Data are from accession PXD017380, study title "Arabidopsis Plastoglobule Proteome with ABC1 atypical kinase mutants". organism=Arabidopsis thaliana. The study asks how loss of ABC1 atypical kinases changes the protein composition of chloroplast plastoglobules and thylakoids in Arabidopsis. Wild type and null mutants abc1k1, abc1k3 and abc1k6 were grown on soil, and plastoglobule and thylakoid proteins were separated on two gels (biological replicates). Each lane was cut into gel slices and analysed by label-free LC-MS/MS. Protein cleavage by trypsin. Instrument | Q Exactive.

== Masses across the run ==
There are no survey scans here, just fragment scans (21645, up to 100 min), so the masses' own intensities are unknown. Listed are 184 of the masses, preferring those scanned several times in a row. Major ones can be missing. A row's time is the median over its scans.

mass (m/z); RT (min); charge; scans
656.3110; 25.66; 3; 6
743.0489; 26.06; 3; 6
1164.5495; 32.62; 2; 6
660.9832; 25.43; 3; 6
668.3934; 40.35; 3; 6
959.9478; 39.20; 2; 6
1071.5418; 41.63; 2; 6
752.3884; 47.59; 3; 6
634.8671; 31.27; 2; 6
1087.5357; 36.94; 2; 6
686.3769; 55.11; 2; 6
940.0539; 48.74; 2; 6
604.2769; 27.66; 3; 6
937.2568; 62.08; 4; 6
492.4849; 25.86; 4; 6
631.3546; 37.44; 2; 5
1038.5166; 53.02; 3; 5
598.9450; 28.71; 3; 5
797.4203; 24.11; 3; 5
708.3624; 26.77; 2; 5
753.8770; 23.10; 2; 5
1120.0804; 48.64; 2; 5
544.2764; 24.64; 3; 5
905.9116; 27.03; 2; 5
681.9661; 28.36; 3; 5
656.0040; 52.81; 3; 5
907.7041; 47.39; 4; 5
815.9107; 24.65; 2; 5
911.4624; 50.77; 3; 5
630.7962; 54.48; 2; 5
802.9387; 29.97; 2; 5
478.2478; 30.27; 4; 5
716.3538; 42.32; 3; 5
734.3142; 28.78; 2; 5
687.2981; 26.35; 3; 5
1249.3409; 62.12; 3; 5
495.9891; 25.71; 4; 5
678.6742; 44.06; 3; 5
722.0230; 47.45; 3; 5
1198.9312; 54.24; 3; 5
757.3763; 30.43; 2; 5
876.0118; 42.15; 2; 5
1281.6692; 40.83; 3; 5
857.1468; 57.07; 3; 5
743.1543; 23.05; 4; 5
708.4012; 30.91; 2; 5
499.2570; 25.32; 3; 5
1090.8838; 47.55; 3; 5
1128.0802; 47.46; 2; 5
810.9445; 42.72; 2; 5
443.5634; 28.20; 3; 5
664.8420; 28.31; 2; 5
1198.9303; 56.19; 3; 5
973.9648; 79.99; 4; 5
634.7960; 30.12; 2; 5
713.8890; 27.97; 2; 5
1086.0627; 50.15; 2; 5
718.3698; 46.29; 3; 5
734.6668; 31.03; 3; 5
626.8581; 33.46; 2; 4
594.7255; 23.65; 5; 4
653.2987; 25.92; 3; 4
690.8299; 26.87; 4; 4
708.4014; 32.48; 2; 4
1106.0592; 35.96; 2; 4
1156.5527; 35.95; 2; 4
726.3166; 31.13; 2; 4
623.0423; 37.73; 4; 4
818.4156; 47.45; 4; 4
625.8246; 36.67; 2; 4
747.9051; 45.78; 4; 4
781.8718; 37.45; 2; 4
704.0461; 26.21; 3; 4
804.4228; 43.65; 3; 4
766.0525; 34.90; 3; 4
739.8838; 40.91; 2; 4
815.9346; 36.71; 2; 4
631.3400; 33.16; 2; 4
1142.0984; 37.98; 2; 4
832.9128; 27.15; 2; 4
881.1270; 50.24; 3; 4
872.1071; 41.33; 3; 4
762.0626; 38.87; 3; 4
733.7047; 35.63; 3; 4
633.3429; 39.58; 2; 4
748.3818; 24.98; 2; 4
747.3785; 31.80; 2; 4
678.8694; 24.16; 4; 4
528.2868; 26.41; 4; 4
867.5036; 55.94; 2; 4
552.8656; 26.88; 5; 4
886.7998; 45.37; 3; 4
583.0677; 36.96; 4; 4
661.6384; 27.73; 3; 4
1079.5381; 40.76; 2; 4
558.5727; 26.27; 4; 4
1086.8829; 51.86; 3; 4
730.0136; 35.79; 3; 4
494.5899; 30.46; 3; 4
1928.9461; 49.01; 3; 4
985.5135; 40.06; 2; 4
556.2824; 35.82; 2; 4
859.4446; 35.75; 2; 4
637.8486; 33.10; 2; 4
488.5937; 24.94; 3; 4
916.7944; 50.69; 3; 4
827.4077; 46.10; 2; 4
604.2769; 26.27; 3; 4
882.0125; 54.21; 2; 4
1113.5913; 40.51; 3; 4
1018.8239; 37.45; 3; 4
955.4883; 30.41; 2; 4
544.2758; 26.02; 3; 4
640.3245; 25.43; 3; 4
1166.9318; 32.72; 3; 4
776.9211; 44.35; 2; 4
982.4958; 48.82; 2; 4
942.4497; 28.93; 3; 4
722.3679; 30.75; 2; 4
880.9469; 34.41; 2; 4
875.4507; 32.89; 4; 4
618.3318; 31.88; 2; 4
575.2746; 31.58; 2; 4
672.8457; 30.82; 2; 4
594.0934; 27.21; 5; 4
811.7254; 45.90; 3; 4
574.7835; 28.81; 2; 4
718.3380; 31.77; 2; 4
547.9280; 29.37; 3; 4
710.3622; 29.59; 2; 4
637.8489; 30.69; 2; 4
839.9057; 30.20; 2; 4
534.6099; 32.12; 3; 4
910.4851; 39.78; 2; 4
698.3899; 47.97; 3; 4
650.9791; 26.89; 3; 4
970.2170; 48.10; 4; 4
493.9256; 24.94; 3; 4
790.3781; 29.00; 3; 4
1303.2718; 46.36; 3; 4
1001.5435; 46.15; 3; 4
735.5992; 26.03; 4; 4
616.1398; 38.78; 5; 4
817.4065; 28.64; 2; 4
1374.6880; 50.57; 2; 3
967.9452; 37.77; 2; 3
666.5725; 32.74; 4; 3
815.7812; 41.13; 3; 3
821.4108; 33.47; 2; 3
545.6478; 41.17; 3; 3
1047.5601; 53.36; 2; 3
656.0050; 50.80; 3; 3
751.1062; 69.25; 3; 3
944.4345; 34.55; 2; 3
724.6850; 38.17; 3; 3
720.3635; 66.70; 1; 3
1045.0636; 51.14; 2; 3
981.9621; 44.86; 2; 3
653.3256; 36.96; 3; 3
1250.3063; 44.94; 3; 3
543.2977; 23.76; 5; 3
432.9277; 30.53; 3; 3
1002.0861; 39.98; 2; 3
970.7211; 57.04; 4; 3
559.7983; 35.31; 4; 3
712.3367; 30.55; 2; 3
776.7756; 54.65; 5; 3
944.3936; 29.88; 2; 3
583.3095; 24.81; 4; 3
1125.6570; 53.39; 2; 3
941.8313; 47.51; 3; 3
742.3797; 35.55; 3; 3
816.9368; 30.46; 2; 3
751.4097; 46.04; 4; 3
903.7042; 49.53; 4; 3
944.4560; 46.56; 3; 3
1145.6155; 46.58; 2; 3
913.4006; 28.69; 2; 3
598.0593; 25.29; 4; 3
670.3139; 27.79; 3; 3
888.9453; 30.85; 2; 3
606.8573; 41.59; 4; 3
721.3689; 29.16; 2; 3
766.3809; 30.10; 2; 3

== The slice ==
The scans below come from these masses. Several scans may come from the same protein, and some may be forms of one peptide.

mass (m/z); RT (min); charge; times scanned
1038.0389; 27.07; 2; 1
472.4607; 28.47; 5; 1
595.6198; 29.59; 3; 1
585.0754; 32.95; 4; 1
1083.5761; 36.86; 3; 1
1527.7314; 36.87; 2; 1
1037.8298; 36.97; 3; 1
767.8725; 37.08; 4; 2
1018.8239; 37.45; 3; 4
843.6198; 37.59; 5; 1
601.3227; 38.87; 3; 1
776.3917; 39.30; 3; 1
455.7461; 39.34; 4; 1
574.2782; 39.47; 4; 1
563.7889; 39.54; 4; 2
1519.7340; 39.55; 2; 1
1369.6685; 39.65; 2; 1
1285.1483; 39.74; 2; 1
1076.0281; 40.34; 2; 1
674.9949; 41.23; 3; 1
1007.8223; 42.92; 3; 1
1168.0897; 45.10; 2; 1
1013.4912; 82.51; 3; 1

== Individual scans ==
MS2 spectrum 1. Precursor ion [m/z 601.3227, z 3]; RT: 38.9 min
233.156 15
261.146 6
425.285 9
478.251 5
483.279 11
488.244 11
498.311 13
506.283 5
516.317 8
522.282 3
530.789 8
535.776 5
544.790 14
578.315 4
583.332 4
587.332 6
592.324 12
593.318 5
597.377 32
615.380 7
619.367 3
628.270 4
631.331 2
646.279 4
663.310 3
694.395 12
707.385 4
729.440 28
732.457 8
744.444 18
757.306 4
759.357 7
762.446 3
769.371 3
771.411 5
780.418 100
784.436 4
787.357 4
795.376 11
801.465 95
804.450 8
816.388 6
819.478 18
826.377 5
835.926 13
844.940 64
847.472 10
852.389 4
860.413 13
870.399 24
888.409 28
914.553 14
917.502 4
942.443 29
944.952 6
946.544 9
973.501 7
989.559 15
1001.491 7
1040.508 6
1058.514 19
Call: not identified

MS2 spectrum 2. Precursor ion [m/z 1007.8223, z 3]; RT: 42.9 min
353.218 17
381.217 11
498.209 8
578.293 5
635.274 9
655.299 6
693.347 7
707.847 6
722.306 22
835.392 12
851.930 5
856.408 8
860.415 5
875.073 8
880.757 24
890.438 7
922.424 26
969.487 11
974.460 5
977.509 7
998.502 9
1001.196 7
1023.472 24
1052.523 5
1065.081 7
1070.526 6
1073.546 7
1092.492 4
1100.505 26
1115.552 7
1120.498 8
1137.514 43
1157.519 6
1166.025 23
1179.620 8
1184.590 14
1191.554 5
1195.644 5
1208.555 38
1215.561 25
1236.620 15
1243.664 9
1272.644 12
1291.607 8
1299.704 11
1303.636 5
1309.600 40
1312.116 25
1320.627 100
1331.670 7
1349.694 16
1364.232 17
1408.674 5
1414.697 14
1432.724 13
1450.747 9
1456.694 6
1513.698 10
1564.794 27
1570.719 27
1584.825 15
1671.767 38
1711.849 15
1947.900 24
Call: no confident match

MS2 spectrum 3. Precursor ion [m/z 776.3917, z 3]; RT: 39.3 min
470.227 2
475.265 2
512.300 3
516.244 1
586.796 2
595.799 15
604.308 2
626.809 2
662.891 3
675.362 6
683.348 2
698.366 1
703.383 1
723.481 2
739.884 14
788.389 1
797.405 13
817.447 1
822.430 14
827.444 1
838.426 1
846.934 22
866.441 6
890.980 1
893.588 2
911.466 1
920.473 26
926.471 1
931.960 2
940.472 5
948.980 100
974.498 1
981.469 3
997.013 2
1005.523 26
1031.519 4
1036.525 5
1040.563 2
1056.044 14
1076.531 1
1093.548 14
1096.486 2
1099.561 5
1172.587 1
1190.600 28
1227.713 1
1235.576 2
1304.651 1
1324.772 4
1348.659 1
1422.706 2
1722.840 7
Call: ESTLGFVDLLRDDYVEK[+57.0215]DR
Estimated probability: 70%
Other possibilities: anything else, 30%
Assignments:
  475.27 y(3)+
  604.31 y(4)+
  703.38 y(5)+
  866.44 y(6)+
  981.47 y(7)+
  1096.49 y(8)+
  626.81 y(9)++
  683.35 y(10)++
  739.88 y(11)++
  797.41 y(12)++
  846.93 y(13)++
  920.47 y(14)++
  948.98 y(15)++
  1005.52 y(16)++
  1056.04 y(17)++
  1099.56 y(18)++
  1235.58 y(9)-NH3+
  1348.66 y(10)-NH3+
  788.39 y(12)-H2O++
  838.43 y(13)-NH3++
  911.47 y(14)-H2O++
  940.47 y(15)-NH3++
  997.01 y(16)-NH3++
  470.23 b(5)-H2O+

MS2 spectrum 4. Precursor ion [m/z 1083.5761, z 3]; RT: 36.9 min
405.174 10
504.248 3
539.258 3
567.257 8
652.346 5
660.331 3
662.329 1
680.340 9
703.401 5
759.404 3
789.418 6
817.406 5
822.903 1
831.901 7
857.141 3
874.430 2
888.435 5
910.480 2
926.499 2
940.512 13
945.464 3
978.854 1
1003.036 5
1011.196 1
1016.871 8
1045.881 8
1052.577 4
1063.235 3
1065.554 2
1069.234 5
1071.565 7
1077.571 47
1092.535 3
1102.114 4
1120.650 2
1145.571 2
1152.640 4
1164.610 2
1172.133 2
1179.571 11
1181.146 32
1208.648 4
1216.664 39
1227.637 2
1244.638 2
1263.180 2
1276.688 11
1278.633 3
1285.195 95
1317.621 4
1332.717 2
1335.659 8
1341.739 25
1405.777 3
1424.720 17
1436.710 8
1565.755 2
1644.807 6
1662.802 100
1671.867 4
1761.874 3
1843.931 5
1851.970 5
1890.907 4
Call: LSGGDHIHAGTVVGKLEGDRESTLGFVDLLR
Estimated probability: 90%
Other possibilities: none found
Assignments:
  1120.65 y(10)+
  1405.78 y(12)+
  703.40 y(12)++
  789.42 y(14)++
  910.48 y(16)++
  1003.04 y(18)++
  1052.58 y(19)++
  1102.11 y(20)++
  1152.64 y(21)++
  1181.15 y(22)++
  1216.66 y(23)++
  1285.20 y(24)++
  1341.74 y(25)++
  1016.87 y(29)+++
  1045.88 y(30)+++
  567.26 b(6)+
  680.34 b(7)+
  817.41 b(8)+
  888.44 b(9)+
  945.46 b(10)+
  1145.57 b(12)+
  1244.64 b(13)+
  1671.87 b(17)+
  1843.93 b(19)+
  1424.72 b(28)++
  1172.13 y(22)-H2O++
  1276.69 y(24)-NH3++
  1332.72 y(25)-H2O++
  662.33 b(7)-H2O+
  539.26 a(6)+
  652.35 a(7)+
  1077.57 precursor-H2O+++
Another precursor seems to contribute: FQEVPETGVSFADVAGADQAK, 2+, precursor 1083.53. Ions: b(4)+ 504.25, y(7)+ 660.33, y(8)+ 759.40, y(9)+ 874.43, y(11)+ 1092.54, y(12)+ 1179.57, y(13)+ 1278.63, y(14)+ 1335.66, y(15)+ 1436.71, y(16)+ 1565.76, y(17)+ 1662.80, y(18)+ 1761.87, y(19)+ 1890.91

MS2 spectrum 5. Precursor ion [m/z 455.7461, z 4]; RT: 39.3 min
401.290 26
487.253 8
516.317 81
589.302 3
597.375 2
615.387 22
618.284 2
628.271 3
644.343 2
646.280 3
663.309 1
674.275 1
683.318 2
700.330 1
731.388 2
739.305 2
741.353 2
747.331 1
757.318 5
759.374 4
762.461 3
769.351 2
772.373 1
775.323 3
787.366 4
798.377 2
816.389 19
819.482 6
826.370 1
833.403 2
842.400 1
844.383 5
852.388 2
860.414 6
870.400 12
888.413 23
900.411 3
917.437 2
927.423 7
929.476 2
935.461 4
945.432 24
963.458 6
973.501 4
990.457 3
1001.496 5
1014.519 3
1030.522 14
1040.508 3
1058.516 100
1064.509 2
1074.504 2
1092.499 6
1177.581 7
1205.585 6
Call: LEGDRESTLGFVDLLR
Estimated probability: 99%
Other possibilities: none found
Assignments:
  401.29 y(3)+
  516.32 y(4)+
  615.39 y(5)+
  762.46 y(6)+
  819.48 y(7)+
  700.33 b(6)+
  787.37 b(7)+
  888.41 b(8)+
  1001.50 b(9)+
  1058.52 b(10)+
  1205.59 b(11)+
  597.38 y(5)-H2O+
  769.35 b(7)-H2O+
  870.40 b(8)-H2O+
  1040.51 b(10)-H2O+
  759.37 a(7)+
  860.41 a(8)+
  973.50 a(9)+
  1030.52 a(10)+

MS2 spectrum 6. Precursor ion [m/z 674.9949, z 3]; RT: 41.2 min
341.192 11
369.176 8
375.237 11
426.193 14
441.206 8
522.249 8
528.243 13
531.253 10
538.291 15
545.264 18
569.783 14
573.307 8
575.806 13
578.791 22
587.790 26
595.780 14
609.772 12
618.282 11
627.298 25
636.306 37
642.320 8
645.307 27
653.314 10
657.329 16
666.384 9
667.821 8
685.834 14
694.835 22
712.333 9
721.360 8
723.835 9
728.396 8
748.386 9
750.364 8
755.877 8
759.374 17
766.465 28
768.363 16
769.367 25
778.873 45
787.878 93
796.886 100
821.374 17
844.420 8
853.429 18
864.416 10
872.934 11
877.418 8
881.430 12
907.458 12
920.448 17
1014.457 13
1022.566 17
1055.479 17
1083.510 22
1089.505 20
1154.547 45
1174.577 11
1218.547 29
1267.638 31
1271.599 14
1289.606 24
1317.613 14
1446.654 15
Call: ESTLGFVDLLRDDYVEK with an aluminium ion in place of three protons (+23.958 Da); the site is not settled
Estimated probability: 90%
Other possibilities: none found
Assignments:
  538.29 y(4)+
  653.31 y(5)+
  531.25 y(8)++
  1174.58 y(9)+
  587.79 y(9)++
  1289.61 y(10)+
  645.31 y(10)++
  694.84 y(11)++
  796.89 y(13)++
  853.43 y(14)++
  685.83 b(12)++
  522.25 y(8)-H2O++
  578.79 y(9)-H2O++
  1271.60 y(10)-H2O+
  636.31 y(10)-H2O++
  759.37 y(12)-H2O++
  787.88 y(13)-H2O++
  844.42 y(14)-H2O++

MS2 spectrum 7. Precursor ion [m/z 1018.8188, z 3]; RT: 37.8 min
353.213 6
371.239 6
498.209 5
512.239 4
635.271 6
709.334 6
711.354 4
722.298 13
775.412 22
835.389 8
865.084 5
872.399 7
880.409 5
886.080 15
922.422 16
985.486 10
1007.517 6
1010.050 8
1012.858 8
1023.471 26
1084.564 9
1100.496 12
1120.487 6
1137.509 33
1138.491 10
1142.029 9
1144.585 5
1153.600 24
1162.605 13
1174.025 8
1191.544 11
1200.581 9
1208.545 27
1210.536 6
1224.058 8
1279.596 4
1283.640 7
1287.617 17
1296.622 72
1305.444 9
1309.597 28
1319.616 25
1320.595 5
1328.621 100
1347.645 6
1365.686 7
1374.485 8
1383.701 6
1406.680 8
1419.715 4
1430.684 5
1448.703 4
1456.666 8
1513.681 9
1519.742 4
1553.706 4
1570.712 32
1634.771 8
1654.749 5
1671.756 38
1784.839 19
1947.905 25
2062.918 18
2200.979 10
Call: ELGVPIVM[+15.9949]HDYLTGGFTANTSLSHYC[+57.0215]R
Estimated probability: 90%
Other possibilities: none found
Assignments:
  498.21 y(3)+
  635.27 y(4)+
  722.30 y(5)+
  835.39 y(6)+
  922.42 y(7)+
  1023.47 y(8)+
  512.24 y(8)++
  1137.51 y(9)+
  1208.55 y(10)+
  1309.60 y(11)+
  1456.67 y(12)+
  1513.68 y(13)+
  1570.71 y(14)+
  1671.76 y(15)+
  1784.84 y(16)+
  1947.91 y(17)+
  2062.92 y(18)+
  1100.50 y(19)++
  1174.03 y(20)++
  1328.62 y(23)++
  1406.68 y(25)++
  1383.70 b(12)+
  1120.49 y(9)-NH3+
  1654.75 y(15)-NH3+
  1296.62 y(23)-CH4SO++
  1319.62 y(23)-H2O++
  1365.69 b(12)-H2O+
  709.33 int. PIVM[+15.9949]HD

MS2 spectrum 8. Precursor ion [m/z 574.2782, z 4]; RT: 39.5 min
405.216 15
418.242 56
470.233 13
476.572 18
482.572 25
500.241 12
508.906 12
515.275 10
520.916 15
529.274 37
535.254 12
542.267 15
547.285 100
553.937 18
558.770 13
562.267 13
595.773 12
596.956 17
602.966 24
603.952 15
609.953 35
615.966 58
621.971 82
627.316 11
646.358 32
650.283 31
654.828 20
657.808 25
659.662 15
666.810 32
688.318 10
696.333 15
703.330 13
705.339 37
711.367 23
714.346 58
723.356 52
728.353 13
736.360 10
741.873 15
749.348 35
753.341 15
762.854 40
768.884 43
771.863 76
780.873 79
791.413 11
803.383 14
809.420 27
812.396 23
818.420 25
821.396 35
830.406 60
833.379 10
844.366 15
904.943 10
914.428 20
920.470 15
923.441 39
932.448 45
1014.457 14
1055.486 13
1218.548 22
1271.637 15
Against scan 6, the neutral mass is about 271.12 Da heavier. Moved by the same mass, divided by the ion's charge: scan 6's y(4)+ to 809.42 (y(6)+ here), y(10)++ to 780.87 (y(12)++ here), y(11)++ to 830.41 (y(13)++ here), y(13)++ to 932.45 (y(15)++ here).
Call: ESTLGFVDLLRDDYVEKDR with an aluminium ion in place of three protons (+23.958 Da); the site is not settled
Estimated probability: 90%
Other possibilities: none found
Assignments:
  418.24 y(3)+
  547.29 y(4)+
  646.36 y(5)+
  809.42 y(6)+
  405.22 y(6)++
  654.83 y(10)++
  711.37 y(11)++
  780.87 y(12)++
  520.92 y(12)+++
  830.41 y(13)++
  553.94 y(13)+++
  602.97 y(14)+++
  932.45 y(15)++
  621.97 y(15)+++
  659.66 y(16)+++
  529.27 y(4)-H2O+
  791.41 y(6)-H2O+
  771.86 y(12)-H2O++
  821.40 y(13)-H2O++
  923.44 y(15)-H2O++
  470.23 b(5)-H2O+

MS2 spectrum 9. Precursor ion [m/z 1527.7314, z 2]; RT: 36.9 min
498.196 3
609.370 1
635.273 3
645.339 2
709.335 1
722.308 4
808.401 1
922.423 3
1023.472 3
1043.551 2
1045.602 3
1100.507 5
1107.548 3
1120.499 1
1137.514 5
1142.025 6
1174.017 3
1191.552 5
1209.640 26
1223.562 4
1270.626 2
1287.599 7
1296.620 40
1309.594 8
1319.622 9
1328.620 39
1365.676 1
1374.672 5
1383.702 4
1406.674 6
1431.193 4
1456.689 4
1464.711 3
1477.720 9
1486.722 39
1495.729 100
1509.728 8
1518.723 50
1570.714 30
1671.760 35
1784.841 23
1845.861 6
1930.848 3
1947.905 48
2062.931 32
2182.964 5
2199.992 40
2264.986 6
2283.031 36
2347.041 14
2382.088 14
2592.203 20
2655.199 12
Same neutral mass as scan 7, in a different charge state. The peaks in common include scan 7's y(15)+, y(16)+, y(17)+, y(18)+, y(19)++, y(20)++, y(23)++ and y(25)++.
Call: ELGVPIVM[+15.9949]HDYLTGGFTANTSLSHYC[+57.0215]R
Estimated probability: 99%
Other possibilities: none found
Assignments:
  635.27 y(4)+
  722.31 y(5)+
  922.42 y(7)+
  1023.47 y(8)+
  1137.51 y(9)+
  1309.59 y(11)+
  1570.71 y(14)+
  1671.76 y(15)+
  1784.84 y(16)+
  1947.91 y(17)+
  2062.93 y(18)+
  2199.99 y(19)+
  1100.51 y(19)++
  2347.04 y(20)+
  1174.02 y(20)++
  1223.56 y(21)++
  1328.62 y(23)++
  1406.67 y(25)++
  609.37 b(6)+
  1107.55 b(10)+
  1270.63 b(11)+
  1383.70 b(12)+
  1120.50 y(9)-NH3+
  2182.96 y(19)-NH3+
  2283.03 y(20)-CH4SO+
  1142.03 y(20)-CH4SO++
  2382.09 y(21)-CH4SO+
  1191.55 y(21)-CH4SO++
  1296.62 y(23)-CH4SO++
  1319.62 y(23)-H2O++
  1374.67 y(25)-CH4SO++
  1043.55 b(10)-CH4SO+
  1495.73 precursor-CH4SO++
  1518.72 precursor-H2O++
  709.34 int. PIVM[+15.9949]HD

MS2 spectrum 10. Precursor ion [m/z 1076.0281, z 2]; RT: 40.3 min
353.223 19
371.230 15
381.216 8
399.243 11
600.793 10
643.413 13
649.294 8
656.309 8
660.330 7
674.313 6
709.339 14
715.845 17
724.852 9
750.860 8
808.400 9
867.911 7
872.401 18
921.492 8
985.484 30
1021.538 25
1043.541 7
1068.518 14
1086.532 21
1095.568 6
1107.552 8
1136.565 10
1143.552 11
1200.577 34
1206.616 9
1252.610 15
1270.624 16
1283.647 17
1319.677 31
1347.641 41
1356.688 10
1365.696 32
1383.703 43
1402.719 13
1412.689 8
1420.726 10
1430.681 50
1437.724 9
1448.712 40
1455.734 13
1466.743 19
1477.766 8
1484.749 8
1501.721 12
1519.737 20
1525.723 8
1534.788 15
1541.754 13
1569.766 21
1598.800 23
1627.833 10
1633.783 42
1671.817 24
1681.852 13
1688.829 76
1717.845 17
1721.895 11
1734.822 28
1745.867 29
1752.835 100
Relative to scan 9, the neutral mass is about 903.41 Da lighter. Recurring here: that scan's b(10)+, b(11)+ and b(12)+.
Call: ELGVPIVM[+15.9949]HDYLTGGFTANT
Estimated probability: 85%
Other possibilities: anything else, 15%
Assignments:
  1752.84 y(16)+
  1107.55 b(10)+
  1270.62 b(11)+
  1383.70 b(12)+
  1484.75 b(13)+
  1541.75 b(14)+
  1598.80 b(15)+
  1745.87 b(16)+
  649.29 y(7)-H2O+
  1688.83 y(16)-CH4SO+
  1734.82 y(16)-H2O+
  867.91 y(16)-H2O++
  381.22 b(4)-H2O+
  1206.62 b(11)-CH4SO+
  1252.61 b(11)-H2O+
  1365.70 b(12)-H2O+
  1466.74 b(13)-H2O+
  1477.77 b(14)-CH4SO+
  1534.79 b(15)-CH4SO+
  709.34 int. PIVM[+15.9949]HD

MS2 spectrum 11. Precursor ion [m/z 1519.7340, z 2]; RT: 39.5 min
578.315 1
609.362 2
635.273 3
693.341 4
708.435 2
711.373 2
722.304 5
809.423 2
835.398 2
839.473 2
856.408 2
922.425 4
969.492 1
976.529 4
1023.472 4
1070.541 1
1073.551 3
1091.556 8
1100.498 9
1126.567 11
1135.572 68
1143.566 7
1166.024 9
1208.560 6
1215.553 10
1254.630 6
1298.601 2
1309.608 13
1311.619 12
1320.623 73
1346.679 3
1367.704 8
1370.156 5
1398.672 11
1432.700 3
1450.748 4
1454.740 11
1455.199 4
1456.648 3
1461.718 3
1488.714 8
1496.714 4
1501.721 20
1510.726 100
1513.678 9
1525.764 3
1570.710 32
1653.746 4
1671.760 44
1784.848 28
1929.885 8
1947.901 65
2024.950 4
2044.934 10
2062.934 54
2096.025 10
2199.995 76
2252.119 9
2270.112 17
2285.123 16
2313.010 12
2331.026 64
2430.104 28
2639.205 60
Compared with scan 7, the neutral mass is about 15.98 Da lighter. The peaks in common include that scan's y(12)+, y(13)+, y(14)+, y(15)+, y(16)+, y(17)+, y(18)+ and y(19)++. Shifted by that mass, divided by the ion's charge: that scan's b(12)+ to 1367.70, y(20)++ to 1166.02, y(23)++ to 1320.62, y(25)++ to 1398.67.
Call: ELGVPIVMHDYLTGGFTANTSLSHYC[+57.0215]R
Estimated probability: 99%
Other possibilities: none found
Assignments:
  635.27 y(4)+
  722.30 y(5)+
  835.40 y(6)+
  922.43 y(7)+
  1023.47 y(8)+
  1208.56 y(10)+
  1309.61 y(11)+
  1456.65 y(12)+
  1513.68 y(13)+
  1570.71 y(14)+
  1671.76 y(15)+
  1784.85 y(16)+
  1947.90 y(17)+
  2062.93 y(18)+
  2200.00 y(19)+
  1100.50 y(19)++
  2331.03 y(20)+
  1166.02 y(20)++
  2430.10 y(21)+
  1215.55 y(21)++
  1320.62 y(23)++
  1370.16 y(24)++
  1398.67 y(25)++
  1455.20 y(26)++
  609.36 b(6)+
  708.44 b(7)+
  839.47 b(8)+
  976.53 b(9)+
  1091.56 b(10)+
  1254.63 b(11)+
  1367.70 b(12)+
  1525.76 b(14)+
  1653.75 y(15)-H2O+
  1929.89 y(17)-H2O+
  2044.93 y(18)-H2O+
  2313.01 y(20)-H2O+
  1311.62 y(23)-H2O++
  1073.55 b(10)-H2O+
  1450.75 b(13)-H2O+
  1510.73 precursor-H2O++
  578.32 int. PIVMH
  693.34 int. PIVMHD

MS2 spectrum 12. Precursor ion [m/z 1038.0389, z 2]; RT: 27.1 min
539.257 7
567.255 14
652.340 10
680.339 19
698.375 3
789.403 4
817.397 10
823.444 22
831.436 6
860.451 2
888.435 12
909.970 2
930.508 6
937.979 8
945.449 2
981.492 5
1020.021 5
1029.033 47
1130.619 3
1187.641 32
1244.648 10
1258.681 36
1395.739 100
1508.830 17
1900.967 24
Against scan 4, the neutral mass is about 1173.64 Da lighter. Recurring here: that scan's b(6)+, b(7)+, b(8)+, b(9)+, b(10)+ and b(13)+. Shifted by that mass, divided by the ion's charge: that scan's y(24)++ to 698.38 (y(13)++ here).
Call: LSGGDHIHAGTVVGK[+57.0215]LEGDR
Estimated probability: 60%
Other possibilities: LSGGDHIHAGTVVGKLE[+57.0215]GDR, 5%; anything else, 35%
The site of the modification is ambiguous.
Assignments, assuming the first:
  831.44 y(7)+
  930.51 y(8)+
  1130.62 y(10)+
  1187.64 y(11)+
  1258.68 y(12)+
  1395.74 y(13)+
  698.38 y(13)++
  1508.83 y(14)+
  823.44 y(15)++
  937.98 y(18)++
  981.49 y(19)++
  567.26 b(6)+
  680.34 b(7)+
  817.40 b(8)+
  888.44 b(9)+
  945.45 b(10)+
  1244.65 b(13)+
  1900.97 b(19)+
  539.26 a(6)+
  652.34 a(7)+
  789.40 a(8)+
  1029.03 precursor-H2O++

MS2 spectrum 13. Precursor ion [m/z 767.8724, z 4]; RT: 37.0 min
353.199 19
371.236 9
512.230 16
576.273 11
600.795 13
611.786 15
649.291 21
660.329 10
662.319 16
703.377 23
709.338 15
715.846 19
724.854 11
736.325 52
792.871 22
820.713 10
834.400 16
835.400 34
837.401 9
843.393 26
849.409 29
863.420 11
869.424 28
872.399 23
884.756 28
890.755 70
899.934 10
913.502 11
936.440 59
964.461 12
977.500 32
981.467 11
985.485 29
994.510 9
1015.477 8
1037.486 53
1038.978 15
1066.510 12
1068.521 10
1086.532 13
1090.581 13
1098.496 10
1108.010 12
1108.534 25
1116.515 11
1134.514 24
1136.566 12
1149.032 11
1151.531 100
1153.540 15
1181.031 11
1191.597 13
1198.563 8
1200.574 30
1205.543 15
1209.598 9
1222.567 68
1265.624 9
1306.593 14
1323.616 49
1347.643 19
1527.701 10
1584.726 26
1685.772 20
Relative to scan 9, this peptide measures about 14.01 Da heavier. Moved by the same mass: scan 9's y(4)+ to 649.29, y(5)+ to 736.33, y(7)+ to 936.44, y(8)+ to 1037.49, y(9)+ to 1151.53.
Call: ELGVPIVM[+15.9949]HDYLTGGFTANTSLSHYC[+57.0215]R[+14.0157]
Estimated probability: 70%
Other possibilities: ELGVPIVMH[+15.9949]DYLTGGFTANTSLSHYC[+57.0215]R[+14.0157], 15%; anything else, 15%
The site of the modification is ambiguous.
Assignments, assuming the first:
  512.23 y(3)+
  649.29 y(4)+
  736.33 y(5)+
  849.41 y(6)+
  936.44 y(7)+
  1037.49 y(8)+
  1151.53 y(9)+
  576.27 y(9)++
  1222.57 y(10)+
  611.79 y(10)++
  1323.62 y(11)+
  662.32 y(11)++
  1527.70 y(13)+
  1584.73 y(14)+
  792.87 y(14)++
  1685.77 y(15)+
  843.39 y(15)++
  899.93 y(16)++
  981.47 y(17)++
  1038.98 y(18)++
  1181.03 y(20)++
  820.71 y(21)+++
  890.76 y(23)+++
  1134.51 y(9)-NH3+
  1205.54 y(10)-NH3+
  1306.59 y(11)-NH3+
  1098.50 y(19)-H2O++
  1149.03 y(20)-CH4SO++
  709.34 int. PIVM[+15.9949]HD

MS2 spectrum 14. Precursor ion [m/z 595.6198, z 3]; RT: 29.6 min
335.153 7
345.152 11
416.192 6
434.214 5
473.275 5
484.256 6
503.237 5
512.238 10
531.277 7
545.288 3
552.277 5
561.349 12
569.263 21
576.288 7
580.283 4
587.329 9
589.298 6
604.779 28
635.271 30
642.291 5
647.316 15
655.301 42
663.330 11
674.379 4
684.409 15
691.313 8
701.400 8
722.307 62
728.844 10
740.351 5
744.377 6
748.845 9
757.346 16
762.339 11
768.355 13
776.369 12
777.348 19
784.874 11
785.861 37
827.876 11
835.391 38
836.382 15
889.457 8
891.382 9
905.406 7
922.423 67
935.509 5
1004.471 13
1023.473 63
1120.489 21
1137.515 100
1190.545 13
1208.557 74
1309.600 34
Against scan 11, the neutral mass is about 1253.62 Da lighter. Recurring here: scan 11's y(4)+, y(5)+, y(6)+, y(7)+, y(8)+, y(10)+ and y(11)+.
Call: LTGGFTANTSLSHYC[+57.0215]R
Estimated probability: 99%
Other possibilities: none found
Assignments:
  335.15 y(2)+
  635.27 y(4)+
  722.31 y(5)+
  835.39 y(6)+
  922.42 y(7)+
  1023.47 y(8)+
  512.24 y(8)++
  1137.52 y(9)+
  569.26 y(9)++
  1208.56 y(10)+
  604.78 y(10)++
  1309.60 y(11)+
  655.30 y(11)++
  728.84 y(12)++
  757.35 y(13)++
  785.86 y(14)++
  836.38 y(15)++
  905.41 y(7)-NH3+
  503.24 y(8)-H2O++
  1120.49 y(9)-NH3+
  1190.55 y(10)-H2O+
  748.85 y(13)-NH3++
  777.35 y(14)-NH3++
  827.88 y(15)-NH3++
  744.38 b(8)-H2O+

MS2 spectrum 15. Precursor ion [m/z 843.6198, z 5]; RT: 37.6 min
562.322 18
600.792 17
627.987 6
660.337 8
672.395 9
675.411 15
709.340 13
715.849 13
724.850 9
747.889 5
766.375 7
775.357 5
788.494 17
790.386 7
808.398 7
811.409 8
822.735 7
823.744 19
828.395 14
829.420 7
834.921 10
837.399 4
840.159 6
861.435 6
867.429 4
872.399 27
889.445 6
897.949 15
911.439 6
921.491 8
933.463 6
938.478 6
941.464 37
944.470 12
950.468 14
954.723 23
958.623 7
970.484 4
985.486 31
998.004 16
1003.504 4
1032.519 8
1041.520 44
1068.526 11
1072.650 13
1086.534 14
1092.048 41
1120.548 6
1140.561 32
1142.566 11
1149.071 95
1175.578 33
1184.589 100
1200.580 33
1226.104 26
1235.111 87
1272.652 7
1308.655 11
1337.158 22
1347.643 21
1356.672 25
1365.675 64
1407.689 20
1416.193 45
Call: ELGVPIVM[+15.9949]HDYLTGGFTANTSLSHYC[+47.9847]RDNGLLLHIHR
Estimated probability: 70%
Other possibilities: ELGVPIVMH[+15.9949]DYLTGGFTANTSLSHYC[+47.9847]RDNGLLLHIHR, 10%; ELGVP[+15.9949]IVMHDYLTGGFTANTSLSHYC[+47.9847]RDNGLLLHIHR, 5%; anything else, 15%
The site of the modification is ambiguous.
Assignments, assuming the first:
  562.32 y(4)+
  675.41 y(5)+
  788.49 y(6)+
  1072.65 y(9)+
  672.40 y(11)++
  747.89 y(12)++
  829.42 y(13)++
  897.95 y(14)++
  941.46 y(15)++
  627.99 y(15)+++
  998.00 y(16)++
  1041.52 y(17)++
  1092.05 y(18)++
  1149.07 y(19)++
  766.38 y(19)+++
  1184.59 y(20)++
  1235.11 y(21)++
  823.74 y(21)+++
  1308.66 y(22)++
  1337.16 y(23)++
  1365.68 y(24)++
  1416.19 y(25)++
  944.47 y(25)+++
  1120.55 y(29)+++
  889.45 y(14)-NH3++
  1032.52 y(17)-H2O++
  1140.56 y(19)-NH3++
  1175.58 y(20)-H2O++
  1226.10 y(21)-H2O++
  1356.67 y(24)-H2O++
  1407.69 y(25)-NH3++
  950.47 b(18)-H2O++
  709.34 int. PIVM[+15.9949]HD

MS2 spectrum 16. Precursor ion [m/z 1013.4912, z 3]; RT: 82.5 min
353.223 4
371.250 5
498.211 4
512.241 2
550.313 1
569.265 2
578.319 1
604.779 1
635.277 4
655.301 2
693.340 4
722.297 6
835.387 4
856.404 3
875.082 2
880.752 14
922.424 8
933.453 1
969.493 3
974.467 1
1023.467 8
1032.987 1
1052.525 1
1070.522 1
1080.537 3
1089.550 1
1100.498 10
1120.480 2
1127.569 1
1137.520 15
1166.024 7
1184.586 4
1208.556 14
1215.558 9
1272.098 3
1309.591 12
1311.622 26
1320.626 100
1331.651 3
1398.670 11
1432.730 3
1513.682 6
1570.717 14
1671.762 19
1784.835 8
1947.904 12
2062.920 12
Same neutral mass as scan 11, in a different charge state, but 43 min later. Recurring here: scan 11's y(16)+, y(17)+, y(18)+, y(19)++, y(20)++, y(21)++, y(23)++ and y(25)++.
Call: ELGVPIVMHDYLTGGFTANTSLSHYC[+57.0215]R
Estimated probability: 99%
Other possibilities: none found
Assignments:
  498.21 y(3)+
  635.28 y(4)+
  722.30 y(5)+
  835.39 y(6)+
  922.42 y(7)+
  1023.47 y(8)+
  512.24 y(8)++
  1137.52 y(9)+
  569.27 y(9)++
  1208.56 y(10)+
  604.78 y(10)++
  1309.59 y(11)+
  655.30 y(11)++
  1513.68 y(13)+
  1570.72 y(14)+
  1671.76 y(15)+
  1784.84 y(16)+
  1947.90 y(17)+
  974.47 y(17)++
  2062.92 y(18)+
  1100.50 y(19)++
  1166.02 y(20)++
  1215.56 y(21)++
  1272.10 y(22)++
  1320.63 y(23)++
  1398.67 y(25)++
  1120.48 y(9)-NH3+
  1311.62 y(23)-H2O++
  693.34 int. PIVMHD

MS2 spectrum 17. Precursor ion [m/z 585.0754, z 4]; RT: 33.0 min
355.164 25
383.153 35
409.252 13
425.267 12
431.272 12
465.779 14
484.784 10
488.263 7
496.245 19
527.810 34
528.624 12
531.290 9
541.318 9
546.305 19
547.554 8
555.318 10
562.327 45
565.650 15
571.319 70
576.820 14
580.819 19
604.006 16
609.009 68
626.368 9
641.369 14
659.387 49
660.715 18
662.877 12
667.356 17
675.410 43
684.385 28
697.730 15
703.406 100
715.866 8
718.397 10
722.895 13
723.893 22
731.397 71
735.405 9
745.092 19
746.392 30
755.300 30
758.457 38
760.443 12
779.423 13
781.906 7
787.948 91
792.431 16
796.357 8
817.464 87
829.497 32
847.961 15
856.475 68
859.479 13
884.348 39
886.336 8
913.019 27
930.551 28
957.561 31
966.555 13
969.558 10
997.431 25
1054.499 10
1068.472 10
Call: DNGLLLHIHRAMHAVIDRQK
Estimated probability: 99%
Other possibilities: none found
Assignments:
  431.27 y(3)+
  546.31 y(4)+
  659.39 y(5)+
  758.46 y(6)+
  829.50 y(7)+
  966.56 y(8)+
  662.88 y(11)++
  731.40 y(12)++
  787.95 y(13)++
  856.48 y(14)++
  571.32 y(14)+++
  913.02 y(15)++
  609.01 y(15)+++
  969.56 y(16)++
  703.41 y(18)+++
  527.81 y(18)++++
  641.37 y(5)-H2O+
  722.90 y(12)-NH3++
  779.42 y(13)-NH3++
  847.96 y(14)-NH3++
  383.15 b(4)-NH3+
  496.25 b(5)-NH3+
  746.39 b(7)-NH3+
  859.48 b(8)-NH3+
  576.82 b(10)-NH3++
  781.91 b(14)-NH3++
  580.82 precursor-NH3++++

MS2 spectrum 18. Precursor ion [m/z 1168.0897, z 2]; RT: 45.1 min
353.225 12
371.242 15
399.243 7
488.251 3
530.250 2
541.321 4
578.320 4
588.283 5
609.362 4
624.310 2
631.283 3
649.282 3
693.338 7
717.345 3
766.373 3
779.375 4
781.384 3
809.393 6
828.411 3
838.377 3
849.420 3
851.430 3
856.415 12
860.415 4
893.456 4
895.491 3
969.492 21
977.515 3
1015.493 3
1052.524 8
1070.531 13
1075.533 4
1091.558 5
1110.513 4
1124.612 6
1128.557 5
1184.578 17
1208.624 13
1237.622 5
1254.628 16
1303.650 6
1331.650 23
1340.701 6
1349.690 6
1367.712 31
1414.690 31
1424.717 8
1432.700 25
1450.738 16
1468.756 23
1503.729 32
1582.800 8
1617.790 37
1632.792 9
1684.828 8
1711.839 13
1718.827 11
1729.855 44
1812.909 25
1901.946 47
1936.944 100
Against scan 11, this peptide measures about 703.29 Da lighter. The peaks in common include scan 11's b(6)+, b(10)+, b(11)+ and b(12)+.
Call: ELGVPIVMHDYLTGGFTANTSL
Estimated probability: 90%
Other possibilities: none found
Assignments:
  1936.94 y(18)+
  609.36 b(6)+
  1091.56 b(10)+
  1254.63 b(11)+
  1367.71 b(12)+
  1468.76 b(13)+
  1582.80 b(15)+
  1729.86 b(16)+
  1901.95 b(18)+
  849.42 y(9)-H2O+
  1349.69 b(12)-H2O+
  1450.74 b(13)-H2O+
  1711.84 b(16)-H2O+
  856.42 b(16)-H2O++
  1812.91 b(17)-H2O+
  693.34 int. PIVMHD

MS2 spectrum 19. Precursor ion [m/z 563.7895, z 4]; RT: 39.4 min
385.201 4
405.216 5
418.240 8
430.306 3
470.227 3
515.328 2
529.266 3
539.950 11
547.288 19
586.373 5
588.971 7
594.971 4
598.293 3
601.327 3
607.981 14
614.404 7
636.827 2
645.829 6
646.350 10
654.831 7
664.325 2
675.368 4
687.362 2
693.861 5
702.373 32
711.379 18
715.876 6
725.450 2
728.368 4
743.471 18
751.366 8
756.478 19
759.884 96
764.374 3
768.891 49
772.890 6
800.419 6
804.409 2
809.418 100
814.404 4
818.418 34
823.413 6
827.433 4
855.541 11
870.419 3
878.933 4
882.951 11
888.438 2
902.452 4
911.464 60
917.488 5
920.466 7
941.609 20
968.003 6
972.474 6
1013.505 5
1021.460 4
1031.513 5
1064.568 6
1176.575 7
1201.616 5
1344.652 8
Call: unidentified

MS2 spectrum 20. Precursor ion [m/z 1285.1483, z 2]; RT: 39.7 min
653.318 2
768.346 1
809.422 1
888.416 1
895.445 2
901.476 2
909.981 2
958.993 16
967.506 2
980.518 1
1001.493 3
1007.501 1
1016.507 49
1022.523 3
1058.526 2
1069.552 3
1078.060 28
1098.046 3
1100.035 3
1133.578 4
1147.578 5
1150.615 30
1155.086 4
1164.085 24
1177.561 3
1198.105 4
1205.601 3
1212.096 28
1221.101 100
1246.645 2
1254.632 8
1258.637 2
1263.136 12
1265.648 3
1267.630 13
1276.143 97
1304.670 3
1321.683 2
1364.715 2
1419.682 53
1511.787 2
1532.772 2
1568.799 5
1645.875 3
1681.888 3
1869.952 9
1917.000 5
Relative to scan 5, the neutral mass is about 749.33 Da heavier. Shared peaks include that scan's b(8)+, b(9)+, b(10)+ and b(11)+. Moved by the same mass: that scan's y(3)+ to 1150.62 (y(9)+ here), y(4)+ to 1265.65 (y(10)+ here), y(5)+ to 1364.72 (y(11)+ here), y(6)+ to 1511.79 (y(12)+ here), y(7)+ to 1568.80 (y(13)+ here).
Call: LEGDRESTLGFVDLLRDDYVEK
Estimated probability: 99%
Other possibilities: none found
Assignments:
  653.32 y(5)+
  768.35 y(6)+
  1150.62 y(9)+
  1265.65 y(10)+
  1364.72 y(11)+
  1511.79 y(12)+
  1568.80 y(13)+
  1681.89 y(14)+
  1869.95 y(16)+
  1078.06 y(18)++
  1164.09 y(20)++
  888.42 b(8)+
  1001.49 b(9)+
  1058.53 b(10)+
  1205.60 b(11)+
  1304.67 b(12)+
  1419.68 b(13)+
  1532.77 b(14)+
  1645.88 b(15)+
  901.48 b(16)++
  1917.00 b(17)+
  958.99 b(17)++
  1016.51 b(18)++
  1098.05 b(19)++
  1147.58 b(20)++
  1212.10 b(21)++
  1133.58 y(9)-NH3+
  1069.55 y(18)-NH3++
  1155.09 y(20)-H2O++
  1007.50 b(18)-H2O++
  1276.14 precursor-H2O++

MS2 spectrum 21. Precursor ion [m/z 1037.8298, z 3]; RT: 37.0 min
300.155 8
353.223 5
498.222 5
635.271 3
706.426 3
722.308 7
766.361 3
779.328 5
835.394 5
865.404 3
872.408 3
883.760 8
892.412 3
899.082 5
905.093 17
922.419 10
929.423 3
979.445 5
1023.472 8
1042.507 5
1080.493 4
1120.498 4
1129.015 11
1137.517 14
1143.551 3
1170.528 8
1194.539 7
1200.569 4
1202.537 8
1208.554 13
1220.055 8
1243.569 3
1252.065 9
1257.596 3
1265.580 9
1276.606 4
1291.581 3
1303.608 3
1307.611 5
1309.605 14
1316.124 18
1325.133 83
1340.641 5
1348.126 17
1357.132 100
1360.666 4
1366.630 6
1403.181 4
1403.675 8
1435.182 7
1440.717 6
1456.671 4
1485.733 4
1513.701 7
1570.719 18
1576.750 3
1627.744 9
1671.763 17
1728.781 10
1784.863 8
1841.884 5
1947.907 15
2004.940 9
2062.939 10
Relative to scan 9, the neutral mass is about 57.02 Da heavier. Recurring here: that scan's y(8)+, y(9)+, y(11)+, y(14)+, y(15)+, y(16)+, y(17)+ and y(18)+. Moved by the same mass, divided by the ion's charge: that scan's b(12)+ to 1440.72, y(19)++ to 1129.02, y(20)++ to 1202.54, y(21)++ to 1252.07, y(23)++ to 1357.13.
Call: ELGVPIVM[+15.9949]H[+57.0215]DYLTGGFTANTSLSHYC[+57.0215]R
Estimated probability: 70%
Other possibilities: anything else, 30%
Assignments:
  498.22 y(3)+
  635.27 y(4)+
  722.31 y(5)+
  835.39 y(6)+
  922.42 y(7)+
  1023.47 y(8)+
  1137.52 y(9)+
  1208.55 y(10)+
  1309.61 y(11)+
  1456.67 y(12)+
  1513.70 y(13)+
  1570.72 y(14)+
  1671.76 y(15)+
  1784.86 y(16)+
  1947.91 y(17)+
  2062.94 y(18)+
  1129.02 y(19)++
  1202.54 y(20)++
  1252.07 y(21)++
  1357.13 y(23)++
  1435.18 y(25)++
  300.16 b(3)+
  1440.72 b(12)+
  1120.50 y(9)-NH3+
  1291.58 y(11)-H2O+
  1170.53 y(20)-CH4SO++
  1243.57 y(21)-NH3++
  1325.13 y(23)-CH4SO++
  1348.13 y(23)-H2O++
  1403.18 y(25)-CH4SO++
  766.36 int. PIVM[+15.9949]H[+57.0215]D
  1403.68 y(25)-CH4SO++ isotope

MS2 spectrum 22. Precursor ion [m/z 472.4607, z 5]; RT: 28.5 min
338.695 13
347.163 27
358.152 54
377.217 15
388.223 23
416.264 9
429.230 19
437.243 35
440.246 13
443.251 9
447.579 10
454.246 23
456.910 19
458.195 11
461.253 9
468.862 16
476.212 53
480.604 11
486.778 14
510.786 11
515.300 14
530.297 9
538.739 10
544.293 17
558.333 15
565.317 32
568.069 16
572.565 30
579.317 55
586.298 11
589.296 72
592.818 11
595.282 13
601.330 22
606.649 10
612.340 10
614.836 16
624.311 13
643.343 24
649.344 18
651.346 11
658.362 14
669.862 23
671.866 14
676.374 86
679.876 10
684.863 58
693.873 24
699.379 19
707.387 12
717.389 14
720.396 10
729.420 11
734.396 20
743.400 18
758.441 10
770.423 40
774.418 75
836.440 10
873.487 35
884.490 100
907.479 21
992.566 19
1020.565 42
Call: ALRLSGGDHIHAGTVVGKLEGDR
Estimated probability: 99%
Other possibilities: none found
Assignments:
  347.16 y(3)+
  476.21 y(4)+
  589.30 y(5)+
  717.39 y(6)+
  774.42 y(7)+
  873.49 y(8)+
  437.24 y(8)++
  486.78 y(9)++
  601.33 y(12)++
  669.86 y(13)++
  530.30 y(15)+++
  606.65 y(18)+++
  770.42 b(8)+
  907.48 b(9)+
  454.25 b(9)++
  1020.57 b(10)+
  510.79 b(10)++
  579.32 b(11)++
  614.84 b(12)++
  643.34 b(13)++
  429.23 b(13)+++
  693.87 b(14)++
  743.40 b(15)++
  458.20 y(4)-H2O+
  699.38 y(6)-H2O+
  592.82 y(12)-NH3++
  684.86 b(14)-H2O++
  734.40 b(15)-H2O++
  992.57 a(10)+
  468.86 precursor-H2O^5

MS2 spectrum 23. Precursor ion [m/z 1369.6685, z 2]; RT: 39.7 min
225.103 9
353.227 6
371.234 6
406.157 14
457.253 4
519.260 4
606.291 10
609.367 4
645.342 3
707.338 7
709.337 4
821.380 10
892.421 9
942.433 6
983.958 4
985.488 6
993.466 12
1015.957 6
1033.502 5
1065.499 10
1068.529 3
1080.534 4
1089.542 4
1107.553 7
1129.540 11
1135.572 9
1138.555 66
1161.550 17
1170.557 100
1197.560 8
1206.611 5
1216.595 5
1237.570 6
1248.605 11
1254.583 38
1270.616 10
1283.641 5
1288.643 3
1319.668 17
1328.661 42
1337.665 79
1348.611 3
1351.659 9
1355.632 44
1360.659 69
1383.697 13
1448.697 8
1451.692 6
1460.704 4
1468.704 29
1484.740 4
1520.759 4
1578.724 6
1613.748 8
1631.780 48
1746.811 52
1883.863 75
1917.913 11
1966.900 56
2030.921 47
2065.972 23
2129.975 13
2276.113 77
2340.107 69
Compared with scan 7, the neutral mass is about 316.11 Da lighter. Shared peaks include that scan's b(12)+. Moved by the same mass: scan 7's y(9)+ to 821.38 (y(7)+ here), y(10)+ to 892.42 (y(8)+ here), y(11)+ to 993.47 (y(9)+ here), y(13)+ to 1197.56 (y(11)+ here), y(14)+ to 1254.58 (y(12)+ here).
Call: ELGVPIVM[+15.9949]HDYLTGGFTANTSLSHY
Estimated probability: 99%
Other possibilities: none found
Assignments:
  519.26 y(4)+
  606.29 y(5)+
  707.34 y(6)+
  821.38 y(7)+
  892.42 y(8)+
  993.47 y(9)+
  1197.56 y(11)+
  1254.58 y(12)+
  1355.63 y(13)+
  1468.70 y(14)+
  1631.78 y(15)+
  1746.81 y(16)+
  1883.86 y(17)+
  942.43 y(17)++
  2030.92 y(18)+
  1015.96 y(18)++
  2129.98 y(19)+
  1065.50 y(19)++
  2340.11 y(21)+
  1170.56 y(21)++
  1248.61 y(23)++
  609.37 b(6)+
  1107.55 b(10)+
  1270.62 b(11)+
  1383.70 b(12)+
  1484.74 b(13)+
  1237.57 y(12)-NH3+
  1451.69 y(14)-NH3+
  1613.75 y(15)-H2O+
  1966.90 y(18)-CH4SO+
  983.96 y(18)-CH4SO++
  2065.97 y(19)-CH4SO+
  2276.11 y(21)-CH4SO+
  1138.56 y(21)-CH4SO++
  1161.55 y(21)-H2O++
  1089.54 b(10)-H2O+
  1337.67 precursor-CH4SO++
  1360.66 precursor-H2O++
  457.25 int. PIVM[+15.9949]
  709.34 int. PIVM[+15.9949]HD

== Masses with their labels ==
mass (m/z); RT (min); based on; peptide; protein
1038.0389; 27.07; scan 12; LSGGDHIHAGTVVGK[+57.0215]LEGDR (uncertain); rbcL, if the peptide is right
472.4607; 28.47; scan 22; ALRLSGGDHIHAGTVVGKLEGDR; rbcL
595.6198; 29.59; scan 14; LTGGFTANTSLSHYC[+57.0215]R; rbcL
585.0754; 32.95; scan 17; DNGLLLHIHRAMHAVIDRQK; rbcL
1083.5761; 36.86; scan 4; LSGGDHIHAGTVVGKLEGDRESTLGFVDLLR; rbcL
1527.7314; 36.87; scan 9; ELGVPIVM[+15.9949]HDYLTGGFTANTSLSHYC[+57.0215]R; rbcL
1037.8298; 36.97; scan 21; ELGVPIVM[+15.9949]H[+57.0215]DYLTGGFTANTSLSHYC[+57.0215]R (uncertain); rbcL, if the peptide is right
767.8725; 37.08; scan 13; ELGVPIVM[+15.9949]HDYLTGGFTANTSLSHYC[+57.0215]R[+14.0157] (site uncertain); rbcL
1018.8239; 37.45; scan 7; ELGVPIVM[+15.9949]HDYLTGGFTANTSLSHYC[+57.0215]R; rbcL
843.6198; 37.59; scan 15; ELGVPIVM[+15.9949]HDYLTGGFTANTSLSHYC[+47.9847]RDNGLLLHIHR (site uncertain); rbcL
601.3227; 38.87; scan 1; unassigned; -
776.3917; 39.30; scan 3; ESTLGFVDLLRDDYVEK[+57.0215]DR (uncertain); rbcL, if the peptide is right
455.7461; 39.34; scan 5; LEGDRESTLGFVDLLR; rbcL
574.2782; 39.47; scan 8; ESTLGFVDLLRDDYVEKDR plus an aluminium ion in place of three protons (+23.958 Da), site not determined; rbcL
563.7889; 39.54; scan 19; unassigned; -
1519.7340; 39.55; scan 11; ELGVPIVMHDYLTGGFTANTSLSHYC[+57.0215]R; rbcL
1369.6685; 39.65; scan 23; ELGVPIVM[+15.9949]HDYLTGGFTANTSLSHY; rbcL
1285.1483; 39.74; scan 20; LEGDRESTLGFVDLLRDDYVEK; rbcL
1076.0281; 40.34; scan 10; ELGVPIVM[+15.9949]HDYLTGGFTANT; rbcL
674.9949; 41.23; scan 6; ESTLGFVDLLRDDYVEK, carrying an aluminium ion in place of three protons (+23.958 Da) at an undetermined site; rbcL
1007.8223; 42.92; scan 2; unassigned; -
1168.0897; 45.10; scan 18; ELGVPIVMHDYLTGGFTANTSL; rbcL
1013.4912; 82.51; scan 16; ELGVPIVMHDYLTGGFTANTSLSHYC[+57.0215]R; rbcL

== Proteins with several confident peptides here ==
- Scans 4, 5, 6, 7, 8, 9, 10, 11, 13, 14, 15, 16, 17, 18, 20, 22 and 23: 13 peptides of Ribulose bisphosphate carboxylase large chain (rbcL, O03042). These scans cover residues 259-305 and 317-358 of its 479 residues. Scans 3, 12 and 21 may belong here too.